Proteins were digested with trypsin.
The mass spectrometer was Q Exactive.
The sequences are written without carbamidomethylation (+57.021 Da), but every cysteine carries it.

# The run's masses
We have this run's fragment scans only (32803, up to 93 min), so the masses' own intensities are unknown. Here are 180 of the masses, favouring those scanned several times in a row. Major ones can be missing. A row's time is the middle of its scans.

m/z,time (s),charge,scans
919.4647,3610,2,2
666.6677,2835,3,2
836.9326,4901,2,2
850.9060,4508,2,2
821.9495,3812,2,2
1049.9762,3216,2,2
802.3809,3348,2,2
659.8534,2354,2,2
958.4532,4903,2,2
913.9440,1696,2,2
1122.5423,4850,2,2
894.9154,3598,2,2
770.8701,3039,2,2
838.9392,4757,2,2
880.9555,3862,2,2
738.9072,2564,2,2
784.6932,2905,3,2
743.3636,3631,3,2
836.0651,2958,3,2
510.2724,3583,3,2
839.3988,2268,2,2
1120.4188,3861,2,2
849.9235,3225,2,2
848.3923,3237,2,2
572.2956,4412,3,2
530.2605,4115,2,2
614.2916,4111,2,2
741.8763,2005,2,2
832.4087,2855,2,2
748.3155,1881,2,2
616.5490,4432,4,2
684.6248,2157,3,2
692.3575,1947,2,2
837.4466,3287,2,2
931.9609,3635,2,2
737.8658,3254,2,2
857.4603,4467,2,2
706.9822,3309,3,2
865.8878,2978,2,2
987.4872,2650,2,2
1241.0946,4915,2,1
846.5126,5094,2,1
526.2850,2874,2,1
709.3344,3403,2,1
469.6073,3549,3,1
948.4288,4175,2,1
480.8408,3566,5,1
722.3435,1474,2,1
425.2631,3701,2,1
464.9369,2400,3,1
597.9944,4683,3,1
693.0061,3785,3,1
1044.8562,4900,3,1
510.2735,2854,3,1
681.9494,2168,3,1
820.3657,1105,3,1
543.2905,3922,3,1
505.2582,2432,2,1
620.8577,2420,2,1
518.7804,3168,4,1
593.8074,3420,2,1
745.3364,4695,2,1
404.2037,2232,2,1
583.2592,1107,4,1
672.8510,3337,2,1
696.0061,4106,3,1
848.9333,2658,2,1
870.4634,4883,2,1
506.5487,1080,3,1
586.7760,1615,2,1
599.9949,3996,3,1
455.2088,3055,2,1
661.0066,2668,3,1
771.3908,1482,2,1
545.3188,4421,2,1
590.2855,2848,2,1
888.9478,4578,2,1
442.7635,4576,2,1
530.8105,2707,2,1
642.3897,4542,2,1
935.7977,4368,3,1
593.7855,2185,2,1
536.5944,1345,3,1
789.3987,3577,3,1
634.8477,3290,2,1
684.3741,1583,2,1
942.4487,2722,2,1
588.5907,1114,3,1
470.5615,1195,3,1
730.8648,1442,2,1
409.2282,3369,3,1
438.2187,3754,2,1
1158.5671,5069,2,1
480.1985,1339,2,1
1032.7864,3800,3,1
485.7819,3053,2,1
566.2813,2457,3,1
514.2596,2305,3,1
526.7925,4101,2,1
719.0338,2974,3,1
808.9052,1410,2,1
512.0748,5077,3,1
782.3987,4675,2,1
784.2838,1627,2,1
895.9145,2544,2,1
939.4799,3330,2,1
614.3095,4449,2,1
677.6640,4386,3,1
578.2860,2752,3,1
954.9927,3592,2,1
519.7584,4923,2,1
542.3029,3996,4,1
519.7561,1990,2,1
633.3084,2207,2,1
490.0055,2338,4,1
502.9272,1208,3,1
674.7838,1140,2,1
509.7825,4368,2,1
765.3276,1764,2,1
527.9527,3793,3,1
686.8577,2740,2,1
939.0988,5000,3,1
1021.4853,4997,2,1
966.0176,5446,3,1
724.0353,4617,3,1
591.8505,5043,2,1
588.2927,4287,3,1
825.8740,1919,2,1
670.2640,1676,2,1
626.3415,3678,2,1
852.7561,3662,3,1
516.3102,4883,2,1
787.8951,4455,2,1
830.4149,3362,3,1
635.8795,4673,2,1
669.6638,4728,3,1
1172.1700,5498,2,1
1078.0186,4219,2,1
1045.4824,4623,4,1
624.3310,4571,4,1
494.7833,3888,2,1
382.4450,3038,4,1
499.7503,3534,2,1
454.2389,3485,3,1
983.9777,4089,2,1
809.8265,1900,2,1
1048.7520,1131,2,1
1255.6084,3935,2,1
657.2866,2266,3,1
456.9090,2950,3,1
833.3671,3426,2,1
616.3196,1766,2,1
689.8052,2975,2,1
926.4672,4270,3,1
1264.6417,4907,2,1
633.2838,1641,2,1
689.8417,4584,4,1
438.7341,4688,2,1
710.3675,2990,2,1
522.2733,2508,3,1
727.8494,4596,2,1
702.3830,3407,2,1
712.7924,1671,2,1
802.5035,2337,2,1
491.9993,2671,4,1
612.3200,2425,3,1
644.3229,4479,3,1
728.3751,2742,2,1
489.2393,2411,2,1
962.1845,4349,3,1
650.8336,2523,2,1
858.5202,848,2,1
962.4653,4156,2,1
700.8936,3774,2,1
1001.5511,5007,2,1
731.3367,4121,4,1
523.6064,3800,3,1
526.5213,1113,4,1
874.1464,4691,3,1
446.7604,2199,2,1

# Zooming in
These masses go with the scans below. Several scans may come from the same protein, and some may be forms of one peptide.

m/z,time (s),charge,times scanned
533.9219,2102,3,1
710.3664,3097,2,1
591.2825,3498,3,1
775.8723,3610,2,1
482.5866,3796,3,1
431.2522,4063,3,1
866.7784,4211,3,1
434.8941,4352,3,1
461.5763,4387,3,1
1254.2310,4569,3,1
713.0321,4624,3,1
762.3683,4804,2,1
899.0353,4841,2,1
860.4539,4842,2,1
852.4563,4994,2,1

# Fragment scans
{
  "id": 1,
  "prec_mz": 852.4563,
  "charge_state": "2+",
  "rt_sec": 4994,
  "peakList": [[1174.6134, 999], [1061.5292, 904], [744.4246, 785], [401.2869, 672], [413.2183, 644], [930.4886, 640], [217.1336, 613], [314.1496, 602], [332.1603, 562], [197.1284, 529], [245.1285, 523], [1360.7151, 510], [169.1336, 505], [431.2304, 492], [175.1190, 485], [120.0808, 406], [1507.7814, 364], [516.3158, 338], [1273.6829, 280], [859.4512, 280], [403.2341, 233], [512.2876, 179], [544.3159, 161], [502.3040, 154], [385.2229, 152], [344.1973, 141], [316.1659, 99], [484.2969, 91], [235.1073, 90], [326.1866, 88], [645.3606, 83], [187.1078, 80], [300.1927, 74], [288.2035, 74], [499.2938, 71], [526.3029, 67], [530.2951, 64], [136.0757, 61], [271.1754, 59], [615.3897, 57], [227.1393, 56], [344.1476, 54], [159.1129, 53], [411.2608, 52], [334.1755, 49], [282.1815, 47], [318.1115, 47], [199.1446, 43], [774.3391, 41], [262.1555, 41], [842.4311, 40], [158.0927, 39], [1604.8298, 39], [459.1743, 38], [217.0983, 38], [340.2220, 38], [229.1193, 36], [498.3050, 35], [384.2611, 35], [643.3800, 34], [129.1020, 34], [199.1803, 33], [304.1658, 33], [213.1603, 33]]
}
Hits:
1. VPFSVLMADVEDLIR: 99%
Annotation:
ion	m/z
Imm-F	120.0808
y1-NH3	158.0927
int(SV-CO)	159.1129
a2	169.1336
y1	175.1190
int(SV)	187.1078
b2	197.1284
int(VL)	213.1603
int(FS-H2O)	217.0983
int(PF-CO)	217.1336
int(VE)	229.1193
int(FS)	235.1073
int(PF)	245.1285
y2-NH3	271.1754
int(SVL-H2O)	282.1815
y2	288.2035
int(SVL)	300.1927
int(PFS-H2O)	314.1496
int(FSV-H2O)	316.1659
int(MAD)	318.1115
b3-H2O	326.1866
int(PFS)	332.1603
int(FSV)	334.1755
int(DVE)	344.1476
b3	344.1973
y3-NH3	384.2611
y3	401.2869
a4	403.2341
b4-H2O	413.2183
b4	431.2304
int(DVED)	459.1743
y4-H2O	498.3050
a5	502.3040
b5-H2O	512.2876
y4	516.3158
b5	530.2951
int(PFSVL)	544.3159
a6	615.3897
b6	643.3800
y5	645.3606
y6	744.4246
y7-NH3	842.4311
y7	859.4512
y8	930.4886
y9	1061.5292
y10	1174.6134
y11	1273.6829
y12	1360.7151
y13	1507.7814
y14	1604.8298

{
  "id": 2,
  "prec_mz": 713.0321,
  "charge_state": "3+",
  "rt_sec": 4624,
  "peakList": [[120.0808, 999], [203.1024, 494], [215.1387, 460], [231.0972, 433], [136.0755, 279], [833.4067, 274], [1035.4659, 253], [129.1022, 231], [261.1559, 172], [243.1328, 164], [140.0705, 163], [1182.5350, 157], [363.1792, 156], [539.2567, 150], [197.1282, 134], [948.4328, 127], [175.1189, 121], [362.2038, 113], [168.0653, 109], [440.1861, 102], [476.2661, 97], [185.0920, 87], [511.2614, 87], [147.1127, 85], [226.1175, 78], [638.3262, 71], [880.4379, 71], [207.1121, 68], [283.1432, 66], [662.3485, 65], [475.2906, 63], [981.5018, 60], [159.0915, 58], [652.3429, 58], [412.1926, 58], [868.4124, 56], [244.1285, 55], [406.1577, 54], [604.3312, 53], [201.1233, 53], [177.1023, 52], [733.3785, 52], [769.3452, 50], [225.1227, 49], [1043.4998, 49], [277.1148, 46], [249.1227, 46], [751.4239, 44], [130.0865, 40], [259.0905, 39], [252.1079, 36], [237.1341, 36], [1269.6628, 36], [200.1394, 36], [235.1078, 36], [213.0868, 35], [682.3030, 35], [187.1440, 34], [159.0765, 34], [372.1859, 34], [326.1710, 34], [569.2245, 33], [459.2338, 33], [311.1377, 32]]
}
Hits:
1. TEVSTNHVLIYFEELTNK: 99%
Annotation:
ion	m/z
Imm-F	120.0808
y1-H2O	129.1022
y1-NH3	130.0865
Imm-Y	136.0755
y1	147.1127
int(LT-CO)	187.1440
int(LT-H2O)	197.1282
a2	203.1024
b2-H2O	213.0868
int(LT)	215.1387
int(EL-H2O)	225.1227
b2	231.0972
int(HV)	237.1341
int(EL)	243.1328
y2-NH3	244.1285
int(NH)	252.1079
int(EE)	259.0905
y2	261.1559
int(YF-CO)	283.1432
int(YF)	311.1377
y3	362.2038
int(FEE)	406.1577
int(STNH)	440.1861
y4	475.2906
int(YFEE)	569.2245
y5	604.3312
y6	733.3785
b7	769.3452
b8	868.4124
y7	880.4379
b9	981.5018
y8	1043.4998
y10	1269.6628

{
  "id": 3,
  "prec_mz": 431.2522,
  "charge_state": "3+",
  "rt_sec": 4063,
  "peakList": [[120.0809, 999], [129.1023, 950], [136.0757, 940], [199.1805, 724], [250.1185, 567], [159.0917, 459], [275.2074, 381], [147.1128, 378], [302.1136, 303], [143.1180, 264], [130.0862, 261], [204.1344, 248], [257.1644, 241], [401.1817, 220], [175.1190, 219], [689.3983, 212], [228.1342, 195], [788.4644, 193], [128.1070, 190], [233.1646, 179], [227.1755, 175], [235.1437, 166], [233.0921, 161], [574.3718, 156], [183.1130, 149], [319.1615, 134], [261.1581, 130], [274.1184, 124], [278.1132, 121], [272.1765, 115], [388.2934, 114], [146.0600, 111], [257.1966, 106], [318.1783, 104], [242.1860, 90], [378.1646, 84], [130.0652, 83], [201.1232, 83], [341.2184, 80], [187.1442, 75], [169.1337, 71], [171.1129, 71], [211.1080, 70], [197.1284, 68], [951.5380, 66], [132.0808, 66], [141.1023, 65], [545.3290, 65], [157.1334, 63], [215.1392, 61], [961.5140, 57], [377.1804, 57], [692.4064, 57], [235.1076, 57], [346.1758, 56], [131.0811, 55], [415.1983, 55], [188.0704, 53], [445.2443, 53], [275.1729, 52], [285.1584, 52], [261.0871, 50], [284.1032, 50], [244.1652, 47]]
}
Hits:
1. LLNYVDWIKK: 99%
Annotation:
ion	m/z
y1-H2O	129.1023
y1-NH3	130.0862
Imm-Y	136.0757
y1	147.1128
Imm-W	159.0917
a2	199.1805
b2	227.1755
y2-H2O	257.1966
y2	275.2074
b3	341.2184
int(NYV)	377.1804
int(YVD)	378.1646
y3	388.2934
int(VDW)	401.1817
int(DWI)	415.1983
y4	574.3718
y5	689.3983
y6	788.4644
y7	951.5380

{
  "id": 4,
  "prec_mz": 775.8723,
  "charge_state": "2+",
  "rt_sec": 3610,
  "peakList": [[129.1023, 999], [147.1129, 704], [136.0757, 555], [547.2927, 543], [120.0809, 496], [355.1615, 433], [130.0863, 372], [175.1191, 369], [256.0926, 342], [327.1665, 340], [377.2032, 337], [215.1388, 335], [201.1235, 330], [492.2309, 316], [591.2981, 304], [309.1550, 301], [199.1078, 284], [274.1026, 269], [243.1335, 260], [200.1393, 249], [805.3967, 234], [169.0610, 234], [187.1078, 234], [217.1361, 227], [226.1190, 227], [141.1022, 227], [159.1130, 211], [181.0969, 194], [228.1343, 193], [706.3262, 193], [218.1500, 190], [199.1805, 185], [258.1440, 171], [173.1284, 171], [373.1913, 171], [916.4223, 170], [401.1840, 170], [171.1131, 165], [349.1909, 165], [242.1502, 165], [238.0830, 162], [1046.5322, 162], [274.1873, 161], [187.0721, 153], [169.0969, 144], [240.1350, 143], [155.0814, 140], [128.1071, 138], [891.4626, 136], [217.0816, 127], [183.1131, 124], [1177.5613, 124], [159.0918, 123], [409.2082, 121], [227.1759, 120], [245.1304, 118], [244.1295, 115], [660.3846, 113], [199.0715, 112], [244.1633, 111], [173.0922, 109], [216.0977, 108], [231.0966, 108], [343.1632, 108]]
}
Hits:
1. EGSVMLQVDVDTEK isolated at M+1: 99%
Annotation:
ion	m/z
y1-H2O	129.1023
y1-NH3	130.0863
y1	147.1129
b2-H2O	169.0610
b2	187.0721
int(GSV-H2O)	226.1190
int(GSV)	244.1295
b3-H2O	256.0926
y2-H2O	258.1440
b3	274.1026
int(QVD)	343.1632
b4-H2O	355.1615
int(MLQ)	373.1913
y3	377.2032
y4	492.2309
y5	591.2981
y6	706.3262
y7	805.3967
y8-NH3	916.4223
y9	1046.5322
y10	1177.5613

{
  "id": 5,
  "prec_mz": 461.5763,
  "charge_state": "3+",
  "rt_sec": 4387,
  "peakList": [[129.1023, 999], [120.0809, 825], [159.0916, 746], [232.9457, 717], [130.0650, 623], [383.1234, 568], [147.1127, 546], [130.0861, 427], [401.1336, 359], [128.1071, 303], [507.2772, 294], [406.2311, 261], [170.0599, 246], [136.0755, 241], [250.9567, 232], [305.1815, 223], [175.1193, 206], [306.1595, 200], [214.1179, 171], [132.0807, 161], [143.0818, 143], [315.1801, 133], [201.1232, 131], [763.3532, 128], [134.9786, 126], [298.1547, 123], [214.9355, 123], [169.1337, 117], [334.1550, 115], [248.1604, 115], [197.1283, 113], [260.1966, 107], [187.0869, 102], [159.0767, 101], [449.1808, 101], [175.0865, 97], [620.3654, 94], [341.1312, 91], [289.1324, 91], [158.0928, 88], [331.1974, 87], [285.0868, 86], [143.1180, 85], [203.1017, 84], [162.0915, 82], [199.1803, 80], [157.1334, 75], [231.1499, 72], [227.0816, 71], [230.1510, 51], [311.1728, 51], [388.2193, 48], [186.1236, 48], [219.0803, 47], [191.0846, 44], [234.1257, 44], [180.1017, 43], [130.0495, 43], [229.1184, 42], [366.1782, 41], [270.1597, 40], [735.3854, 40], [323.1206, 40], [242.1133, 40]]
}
Hits:
1. KWFWDLTTGTK: 95%
Annotation:
ion	m/z
Imm-F	120.0809
y1-H2O	129.1023
y1-NH3	130.0861
y1	147.1127
b2²⁺	158.0928
Imm-W	159.0916
y2-H2O	230.1510
y2	248.1604
b2-NH3	298.1547
y3	305.1815
b2	315.1801
y4-H2O	388.2193
y4	406.2311
int(FWD)	449.1808
y5	507.2772
y6	620.3654
y7	735.3854
b5	763.3532

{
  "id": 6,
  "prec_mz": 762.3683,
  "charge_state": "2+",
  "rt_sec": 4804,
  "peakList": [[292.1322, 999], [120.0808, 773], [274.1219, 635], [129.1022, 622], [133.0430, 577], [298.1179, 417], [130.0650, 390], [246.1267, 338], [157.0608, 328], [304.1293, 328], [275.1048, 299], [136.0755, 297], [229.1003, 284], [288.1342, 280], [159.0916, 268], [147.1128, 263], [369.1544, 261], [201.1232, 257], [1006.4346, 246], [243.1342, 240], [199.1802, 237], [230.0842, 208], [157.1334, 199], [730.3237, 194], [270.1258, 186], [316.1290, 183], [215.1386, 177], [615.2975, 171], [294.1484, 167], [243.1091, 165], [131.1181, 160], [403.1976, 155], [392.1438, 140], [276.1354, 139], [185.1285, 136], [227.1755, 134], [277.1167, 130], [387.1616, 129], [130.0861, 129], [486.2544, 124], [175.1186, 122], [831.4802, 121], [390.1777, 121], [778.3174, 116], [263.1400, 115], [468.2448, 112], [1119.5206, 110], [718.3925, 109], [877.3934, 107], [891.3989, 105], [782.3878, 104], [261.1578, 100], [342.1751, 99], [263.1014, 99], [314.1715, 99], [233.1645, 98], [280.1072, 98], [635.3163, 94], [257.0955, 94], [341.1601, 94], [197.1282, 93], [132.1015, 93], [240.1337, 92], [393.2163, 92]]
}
Hits:
1. DLKEEDFELLCL: 99%
Annotation:
ion	m/z
Imm-F	120.0808
y1	132.1015
Imm-C(cam)	133.0430
a2	201.1232
y2-H2O	274.1219
y2	292.1322
int(EDF)	392.1438
b4-H2O	468.2448
b4	486.2544
b5	615.2975
b6	730.3237
b7	877.3934
b8	1006.4346
b9	1119.5206

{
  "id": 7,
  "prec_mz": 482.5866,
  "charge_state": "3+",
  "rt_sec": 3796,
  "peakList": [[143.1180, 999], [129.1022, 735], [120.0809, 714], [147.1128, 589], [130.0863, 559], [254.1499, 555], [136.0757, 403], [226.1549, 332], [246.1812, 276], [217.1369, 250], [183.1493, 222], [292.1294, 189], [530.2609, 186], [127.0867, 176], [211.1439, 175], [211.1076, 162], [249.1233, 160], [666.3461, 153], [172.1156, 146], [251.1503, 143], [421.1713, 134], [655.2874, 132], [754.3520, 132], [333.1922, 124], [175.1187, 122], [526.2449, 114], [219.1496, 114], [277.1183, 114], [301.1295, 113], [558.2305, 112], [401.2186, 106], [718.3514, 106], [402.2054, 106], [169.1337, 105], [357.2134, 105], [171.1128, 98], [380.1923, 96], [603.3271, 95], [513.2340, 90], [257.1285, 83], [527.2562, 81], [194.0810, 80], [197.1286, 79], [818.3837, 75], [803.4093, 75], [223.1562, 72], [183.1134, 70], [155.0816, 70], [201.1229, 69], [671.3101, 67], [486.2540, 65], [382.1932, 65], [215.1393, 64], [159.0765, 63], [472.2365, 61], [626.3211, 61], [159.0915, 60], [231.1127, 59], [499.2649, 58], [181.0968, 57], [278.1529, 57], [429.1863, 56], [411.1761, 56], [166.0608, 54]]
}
Hits:
1. (+26)-VQFELHYQEVK: 90%
Annotation:
ion	m/z
Imm-F	120.0809
y1-H2O	129.1022
y1-NH3	130.0863
Imm-Y	136.0757
y1	147.1128
int(LH-CO)	223.1562
a2	226.1549
y2	246.1812
int(FE-CO)	249.1233
int(LH)	251.1503
b2	254.1499
int(FE)	277.1183
int(YQ)	292.1294
int(HY)	301.1295
y3-H2O	357.2134
int(ELH)	380.1923
b6-NH3²⁺	382.1932
b3	401.2186
y6²⁺	402.2054
int(YQE)	421.1713
int(HYQ)	429.1863
b7²⁺	472.2365
y4-NH3	486.2540
b4-NH3	513.2340
b8-H2O²⁺	527.2562
b4	530.2609
int(HYQE)	558.2305
b5-NH3	626.3211
y5	666.3461
y6	803.4093

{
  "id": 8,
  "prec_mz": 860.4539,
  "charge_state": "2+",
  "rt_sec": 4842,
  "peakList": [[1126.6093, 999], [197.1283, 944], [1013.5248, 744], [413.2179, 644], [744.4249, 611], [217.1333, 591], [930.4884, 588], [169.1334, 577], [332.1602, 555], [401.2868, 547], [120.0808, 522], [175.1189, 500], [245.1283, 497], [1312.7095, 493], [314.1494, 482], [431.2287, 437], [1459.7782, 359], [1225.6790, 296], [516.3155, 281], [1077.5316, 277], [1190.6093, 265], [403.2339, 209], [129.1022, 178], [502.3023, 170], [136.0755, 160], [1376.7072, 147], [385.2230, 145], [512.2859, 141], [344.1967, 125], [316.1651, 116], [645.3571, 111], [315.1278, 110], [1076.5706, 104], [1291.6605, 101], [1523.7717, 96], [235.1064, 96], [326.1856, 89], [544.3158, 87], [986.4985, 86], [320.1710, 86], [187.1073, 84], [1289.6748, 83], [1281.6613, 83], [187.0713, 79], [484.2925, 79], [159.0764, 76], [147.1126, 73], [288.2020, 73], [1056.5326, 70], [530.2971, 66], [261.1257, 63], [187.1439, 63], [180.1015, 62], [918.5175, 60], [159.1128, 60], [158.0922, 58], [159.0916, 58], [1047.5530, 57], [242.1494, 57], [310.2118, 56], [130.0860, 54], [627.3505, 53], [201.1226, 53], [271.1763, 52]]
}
Against scan 1, this peptide measures about 16.00 Da heavier. Recurring here: that scan's b5, y1, y2, y3, y4, y5, y6 and y8. Shifted by that mass: that scan's y9 to 1077.5316, y10 to 1190.6093, y11 to 1289.6748, y12 to 1376.7072, y13 to 1523.7717.
Hits:
1. VPFSVLM(ox)ADVEDLIR: 99%
Annotation:
ion	m/z
Imm-F	120.0808
y1-NH3	158.0922
int(AD-CO)	159.0764
int(SV-CO)	159.1128
a2	169.1334
y1	175.1189
int(AD)	187.0713
int(SV)	187.1073
b2	197.1283
int(PF-CO)	217.1333
int(FS)	235.1064
int(PF)	245.1283
int(LM(ox))	261.1257
y2-NH3	271.1763
y2	288.2020
int(PFS-H2O)	314.1494
b3-H2O	326.1856
int(PFS)	332.1602
b3	344.1967
y3	401.2868
a4	403.2339
b4-H2O	413.2179
b4	431.2287
a5	502.3023
b5-H2O	512.2859
y4	516.3155
b5	530.2971
int(PFSVL)	544.3158
y5-H2O	627.3505
y5	645.3571
y6	744.4249
y8	930.4884
y9-CH4SO	1013.5248
y9	1077.5316
y10-CH4SO	1126.6093
y10	1190.6093
y11-CH4SO	1225.6790
y11	1289.6748
y12-CH4SO	1312.7095
y12	1376.7072
y13-CH4SO	1459.7782
y13	1523.7717

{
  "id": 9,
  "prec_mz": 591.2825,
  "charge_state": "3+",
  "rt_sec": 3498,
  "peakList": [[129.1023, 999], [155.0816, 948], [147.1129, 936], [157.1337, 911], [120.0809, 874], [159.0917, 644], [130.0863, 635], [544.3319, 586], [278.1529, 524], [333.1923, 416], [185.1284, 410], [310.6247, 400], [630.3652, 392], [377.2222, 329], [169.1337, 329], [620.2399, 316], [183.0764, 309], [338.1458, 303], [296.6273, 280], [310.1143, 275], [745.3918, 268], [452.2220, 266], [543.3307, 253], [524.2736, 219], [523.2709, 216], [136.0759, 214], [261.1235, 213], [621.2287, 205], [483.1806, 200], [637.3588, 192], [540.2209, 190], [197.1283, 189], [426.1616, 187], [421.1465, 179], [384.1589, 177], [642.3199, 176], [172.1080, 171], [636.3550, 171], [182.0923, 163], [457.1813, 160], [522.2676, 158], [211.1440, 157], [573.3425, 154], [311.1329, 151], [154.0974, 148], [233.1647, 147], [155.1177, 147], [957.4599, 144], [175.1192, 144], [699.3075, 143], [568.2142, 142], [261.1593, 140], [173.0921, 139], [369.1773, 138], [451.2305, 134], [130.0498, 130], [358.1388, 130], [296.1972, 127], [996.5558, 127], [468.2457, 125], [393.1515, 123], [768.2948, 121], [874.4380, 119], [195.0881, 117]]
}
Hits:
1. QAEDGHFLEN(deam)GPVVMK: 90%
Annotation:
ion	m/z
Imm-F	120.0809
y1-H2O	129.1023
y1-NH3	130.0863
y1	147.1129
a2	172.1080
b2-H2O	182.0923
b2-NH3	183.0764
y2-NH3	261.1235
y2	278.1529
int(PVV)	296.1972
int(DGH)	310.1143
b6-H2O²⁺	310.6247
b3-H2O	311.1329
int(N(deam)GPV)	369.1773
y3	377.2222
b7-H2O²⁺	384.1589
b4-H2O	426.1616
int(DGHF)	457.1813
b5-H2O	483.1806
y5	573.3425
b6-H2O	620.2399
b6-NH3	621.2287
y6	630.3652
y7	745.3918
b7-NH3	768.2948
y8	874.4380

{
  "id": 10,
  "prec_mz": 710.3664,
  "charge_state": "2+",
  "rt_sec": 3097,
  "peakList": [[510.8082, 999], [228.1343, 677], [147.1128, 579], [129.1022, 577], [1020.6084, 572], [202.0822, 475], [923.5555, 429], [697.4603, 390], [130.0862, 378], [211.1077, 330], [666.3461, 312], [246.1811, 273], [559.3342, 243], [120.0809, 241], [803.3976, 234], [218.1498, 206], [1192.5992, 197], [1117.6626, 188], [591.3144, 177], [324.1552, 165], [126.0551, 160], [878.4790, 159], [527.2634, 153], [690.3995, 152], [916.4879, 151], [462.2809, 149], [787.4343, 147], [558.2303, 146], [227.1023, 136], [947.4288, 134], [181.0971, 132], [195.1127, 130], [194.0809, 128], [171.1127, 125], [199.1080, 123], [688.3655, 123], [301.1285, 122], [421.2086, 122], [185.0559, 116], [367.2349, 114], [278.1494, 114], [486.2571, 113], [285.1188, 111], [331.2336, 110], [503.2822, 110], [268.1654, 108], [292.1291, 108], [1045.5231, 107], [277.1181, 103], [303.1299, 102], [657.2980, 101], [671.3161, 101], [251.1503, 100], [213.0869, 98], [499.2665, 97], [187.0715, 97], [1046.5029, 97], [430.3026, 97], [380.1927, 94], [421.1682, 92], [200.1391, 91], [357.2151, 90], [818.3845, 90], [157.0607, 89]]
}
Relative to scan 7, the neutral mass is about 26.02 Da lighter. Recurring here: scan 7's y1, y2, y5 and y6. Moved by the same mass: scan 7's b2 to 228.1343.
Hits:
1. VQFELHYQEVK: 99%
Annotation:
ion	m/z
Imm-F	120.0809
y1-H2O	129.1022
y1-NH3	130.0862
y1	147.1128
a2	200.1391
b2-NH3	211.1077
b2	228.1343
y2	246.1811
y3-H2O	357.2151
int(ELH)	380.1927
int(YQE)	421.1682
y4-NH3	486.2571
y4	503.2822
int(FELH)	527.2634
int(HYQE)	558.2303
y5	666.3461
y6	803.3976
y7	916.4879
y9	1192.5992
Further peaks fit a co-eluting peptide: SNTPPPEPAVVLAK (2+, m/z 710.40): b2 202.0822, y2 218.1498, b3 303.1299, y3 331.2336, y4 430.3026, y7 697.4603, y9 923.5555, y10 1020.6084, y11 1117.6626

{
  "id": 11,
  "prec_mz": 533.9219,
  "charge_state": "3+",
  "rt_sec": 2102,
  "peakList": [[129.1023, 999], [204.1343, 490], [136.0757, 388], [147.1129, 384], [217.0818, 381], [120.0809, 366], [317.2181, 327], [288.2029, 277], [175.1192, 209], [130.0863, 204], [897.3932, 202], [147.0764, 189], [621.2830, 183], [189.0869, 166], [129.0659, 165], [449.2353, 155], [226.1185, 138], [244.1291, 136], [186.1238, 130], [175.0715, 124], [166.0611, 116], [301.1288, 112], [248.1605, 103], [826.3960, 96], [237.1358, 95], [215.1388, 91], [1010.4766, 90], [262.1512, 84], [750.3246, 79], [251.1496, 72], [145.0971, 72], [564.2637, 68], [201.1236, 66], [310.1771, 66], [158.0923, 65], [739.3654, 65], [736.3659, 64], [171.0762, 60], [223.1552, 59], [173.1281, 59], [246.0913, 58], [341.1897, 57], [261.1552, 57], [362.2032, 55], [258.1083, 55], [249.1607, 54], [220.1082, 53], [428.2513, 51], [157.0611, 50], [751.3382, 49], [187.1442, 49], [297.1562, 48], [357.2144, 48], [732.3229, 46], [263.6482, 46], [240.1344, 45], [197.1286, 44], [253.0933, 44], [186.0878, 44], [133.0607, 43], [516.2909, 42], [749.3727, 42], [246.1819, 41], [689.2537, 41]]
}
Hits:
1. SSTADKIFEGN(deam)SNTK: 98%
Annotation:
ion	m/z
Imm-F	120.0809
y1-H2O	129.1023
y1-NH3	130.0863
a2	147.0764
y1	147.1129
b2-H2O	157.0611
b2	175.0715
y2	248.1605
b3-H2O	258.1083
int(DKI)	357.2144
y3	362.2032
int(ADKI)	428.2513
y4	449.2353
y5	564.2637
y6	621.2830
y7	750.3246
y8	897.3932
y9	1010.4766

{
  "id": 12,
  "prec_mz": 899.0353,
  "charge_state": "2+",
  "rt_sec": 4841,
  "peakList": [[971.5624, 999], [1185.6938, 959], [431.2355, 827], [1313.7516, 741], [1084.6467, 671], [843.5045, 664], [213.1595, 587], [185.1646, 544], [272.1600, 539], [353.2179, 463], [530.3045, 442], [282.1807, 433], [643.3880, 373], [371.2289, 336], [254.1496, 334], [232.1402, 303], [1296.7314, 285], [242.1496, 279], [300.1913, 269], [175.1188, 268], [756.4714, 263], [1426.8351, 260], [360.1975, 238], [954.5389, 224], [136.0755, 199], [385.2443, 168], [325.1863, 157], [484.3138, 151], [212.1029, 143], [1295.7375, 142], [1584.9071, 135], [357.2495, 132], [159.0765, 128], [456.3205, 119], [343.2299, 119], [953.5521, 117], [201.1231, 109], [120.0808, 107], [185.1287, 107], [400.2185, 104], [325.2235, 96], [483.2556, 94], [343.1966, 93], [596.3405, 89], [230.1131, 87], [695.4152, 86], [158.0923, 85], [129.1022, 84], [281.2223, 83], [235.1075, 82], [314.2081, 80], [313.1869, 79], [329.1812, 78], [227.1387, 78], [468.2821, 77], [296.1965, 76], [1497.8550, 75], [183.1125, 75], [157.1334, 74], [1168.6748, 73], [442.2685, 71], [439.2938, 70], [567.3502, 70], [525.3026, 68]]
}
Hits:
1. VLSALQTIQSLLVAQGR: 99%
Annotation:
ion	m/z
int(AL-CO)	157.1334
y1-NH3	158.0923
int(SA)	159.0765
y1	175.1188
int(LS-H2O)	183.1125
int(AL)	185.1287
a2	185.1646
int(LS)	201.1231
int(QT-H2O)	212.1029
b2	213.1595
int(QT)	230.1131
y2	232.1402
int(LQ)	242.1496
int(LSA-H2O)	254.1496
int(LSA)	272.1600
b3-H2O	282.1807
int(SLL-H2O)	296.1965
b3	300.1913
int(ALQ)	313.1869
int(SLL)	314.2081
int(LQT-H2O)	325.1863
int(IQS)	329.1812
int(LQT)	343.1966
b4-H2O	353.2179
y3	360.1975
b4	371.2289
int(LSAL)	385.2443
int(SALQ)	400.2185
y4	431.2355
int(IQSL)	442.2685
a5	456.3205
b5	484.3138
y5	530.3045
y6	643.3880
y7	756.4714
y8	843.5045
y9-H2O	953.5521
y9-NH3	954.5389
y9	971.5624
y10	1084.6467
y11-NH3	1168.6748
y11	1185.6938
y12-H2O	1295.7375
y12-NH3	1296.7314
y12	1313.7516
y13	1426.8351
y15	1584.9071

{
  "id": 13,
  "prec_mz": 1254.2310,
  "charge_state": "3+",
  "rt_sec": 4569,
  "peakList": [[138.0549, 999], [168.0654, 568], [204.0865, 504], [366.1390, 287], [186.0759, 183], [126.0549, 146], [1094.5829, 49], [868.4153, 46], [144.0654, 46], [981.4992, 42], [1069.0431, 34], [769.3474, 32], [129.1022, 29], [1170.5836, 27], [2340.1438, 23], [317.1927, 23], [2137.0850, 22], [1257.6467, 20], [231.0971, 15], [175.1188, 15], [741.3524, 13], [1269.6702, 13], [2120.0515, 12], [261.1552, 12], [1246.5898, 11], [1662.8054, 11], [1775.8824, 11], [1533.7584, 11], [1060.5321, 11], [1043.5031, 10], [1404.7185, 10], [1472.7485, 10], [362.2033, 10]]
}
Hits:
1. TEVSTNHVLIYFEELTN(HexNAc4Hex5)K isolated at M+1: 90%
Annotation:
ion	m/z
y1-H2O	129.1022
HexNAc fragment	138.0549
HexNAc fragment	144.0654
HexNAc-2H2O	168.0654
HexNAc-H2O	186.0759
HexNAc	204.0865
b2	231.0971
y2	261.1552
y3	362.2033
HexHexNAc	366.1390
a7	741.3524
b7	769.3474
b8	868.4153
b9	981.4992
y8	1043.5031
Y0²⁺	1069.0431
b10	1094.5829
Y1²⁺	1170.5836
b11	1257.6467
y10	1269.6702
b12	1404.7185
b13	1533.7584
b14	1662.8054
b15	1775.8824
Y0	2137.0850
Y1	2340.1438

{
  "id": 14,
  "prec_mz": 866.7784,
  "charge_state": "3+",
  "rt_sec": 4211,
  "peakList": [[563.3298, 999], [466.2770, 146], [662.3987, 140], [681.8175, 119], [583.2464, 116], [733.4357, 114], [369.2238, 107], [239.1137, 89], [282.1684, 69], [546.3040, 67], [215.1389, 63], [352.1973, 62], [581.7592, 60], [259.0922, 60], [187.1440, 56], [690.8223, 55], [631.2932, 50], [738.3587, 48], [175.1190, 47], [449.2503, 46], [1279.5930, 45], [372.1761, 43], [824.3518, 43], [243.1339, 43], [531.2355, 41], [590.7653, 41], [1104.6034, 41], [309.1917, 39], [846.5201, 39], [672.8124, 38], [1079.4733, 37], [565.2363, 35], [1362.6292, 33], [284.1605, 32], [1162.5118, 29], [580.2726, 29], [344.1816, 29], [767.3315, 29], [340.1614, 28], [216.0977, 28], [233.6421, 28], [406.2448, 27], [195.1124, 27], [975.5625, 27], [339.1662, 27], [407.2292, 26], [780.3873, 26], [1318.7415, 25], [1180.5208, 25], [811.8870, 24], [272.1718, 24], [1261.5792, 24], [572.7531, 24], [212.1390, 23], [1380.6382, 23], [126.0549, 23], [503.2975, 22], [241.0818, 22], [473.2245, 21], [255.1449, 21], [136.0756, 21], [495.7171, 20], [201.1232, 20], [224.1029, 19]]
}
Hits:
1. THTAGDPSGPSATVTIEELAVPPPPR isolated at M+1: 99%
Annotation:
ion	m/z
y1	175.1190
int(TI-CO)	187.1440
int(PP)	195.1124
int(TV)	201.1232
int(TI)	215.1389
y4²⁺	233.6421
b2	239.1137
int(EE-H2O)	241.0818
int(IE)	243.1339
y2-NH3	255.1449
int(EE)	259.0922
y2	272.1718
y5²⁺	282.1684
int(PSGP)	339.1662
b3	340.1614
int(TIE)	344.1816
y3-NH3	352.1973
y3	369.2238
int(IEE)	372.1761
y4-NH3	449.2503
y4	466.2770
int(TIEE)	473.2245
b11-H2O²⁺	495.7171
b12-H2O²⁺	531.2355
y5-NH3	546.3040
y5	563.3298
b6-H2O	565.2363
b13-H2O²⁺	581.7592
b6	583.2464
b13²⁺	590.7653
b14-H2O²⁺	631.2932
y6	662.3987
b15-H2O²⁺	681.8175
b15²⁺	690.8223
y7	733.4357
b16-H2O²⁺	738.3587
b8	767.3315
b17²⁺	811.8870
b9	824.3518
y8	846.5201
y9	975.5625
b12	1079.4733
y10	1104.6034
b13-H2O	1162.5118
b13	1180.5208
b14-H2O	1261.5792
b14	1279.5930
y12	1318.7415
b15-H2O	1362.6292
b15	1380.6382

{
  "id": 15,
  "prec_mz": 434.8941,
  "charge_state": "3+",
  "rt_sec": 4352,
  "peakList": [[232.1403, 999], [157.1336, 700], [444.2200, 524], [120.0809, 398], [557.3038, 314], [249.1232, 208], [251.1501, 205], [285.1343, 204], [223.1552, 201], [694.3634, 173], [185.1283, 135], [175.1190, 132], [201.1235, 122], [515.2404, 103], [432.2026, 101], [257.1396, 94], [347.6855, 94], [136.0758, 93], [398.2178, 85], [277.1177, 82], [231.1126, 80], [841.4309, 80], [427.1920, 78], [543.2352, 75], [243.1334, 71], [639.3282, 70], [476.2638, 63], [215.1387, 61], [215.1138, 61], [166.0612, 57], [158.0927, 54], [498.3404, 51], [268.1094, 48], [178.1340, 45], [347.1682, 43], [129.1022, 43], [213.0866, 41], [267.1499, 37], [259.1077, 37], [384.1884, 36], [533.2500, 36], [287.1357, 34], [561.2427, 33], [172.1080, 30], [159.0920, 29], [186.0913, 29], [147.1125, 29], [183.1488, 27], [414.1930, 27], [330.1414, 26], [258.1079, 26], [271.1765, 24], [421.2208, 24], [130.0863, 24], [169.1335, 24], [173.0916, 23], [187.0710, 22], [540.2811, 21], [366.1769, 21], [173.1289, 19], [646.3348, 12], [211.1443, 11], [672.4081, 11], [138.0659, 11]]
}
Hits:
1. ALEFFHLPDGR isolated at M+1: 99%
Annotation:
ion	m/z
Imm-F	120.0809
a2	157.1336
y1-NH3	158.0927
y1	175.1190
int(LP-CO)	183.1488
b2	185.1283
int(LP)	211.1443
int(PD)	213.0866
y2-NH3	215.1138
int(LE-CO)	215.1387
int(HL-CO)	223.1552
y2	232.1403
int(LE)	243.1334
int(EF-CO)	249.1232
int(HL)	251.1501
int(FH-CO)	257.1396
int(EF-H2O)	259.1077
int(EF)	277.1177
int(FH)	285.1343
y3-NH3	330.1414
y3	347.1682
y6²⁺	347.6855
int(FHL)	398.2178
y7²⁺	421.2208
y4-NH3	427.1920
int(FFH)	432.2026
y4	444.2200
y5-NH3	540.2811
y5	557.3038
int(EFFH)	561.2427
y6	694.3634
y7	841.4309

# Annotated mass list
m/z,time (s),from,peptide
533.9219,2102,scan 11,SSTADKIFEGN(deam)SNTK
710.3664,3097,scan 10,VQFELHYQEVK
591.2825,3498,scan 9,QAEDGHFLEN(deam)GPVVMK
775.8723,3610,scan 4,EGSVMLQVDVDTEK isolated at M+1
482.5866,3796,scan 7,(+26)-VQFELHYQEVK
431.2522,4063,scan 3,LLNYVDWIKK
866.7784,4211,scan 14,THTAGDPSGPSATVTIEELAVPPPPR isolated at M+1
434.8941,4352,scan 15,ALEFFHLPDGR isolated at M+1
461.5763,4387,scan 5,KWFWDLTTGTK
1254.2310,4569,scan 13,TEVSTNHVLIYFEELTN(HexNAc4Hex5)K isolated at M+1
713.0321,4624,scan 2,TEVSTNHVLIYFEELTNK
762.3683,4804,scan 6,DLKEEDFELLCL
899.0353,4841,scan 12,VLSALQTIQSLLVAQGR
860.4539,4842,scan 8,VPFSVLM(ox)ADVEDLIR
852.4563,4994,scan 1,VPFSVLMADVEDLIR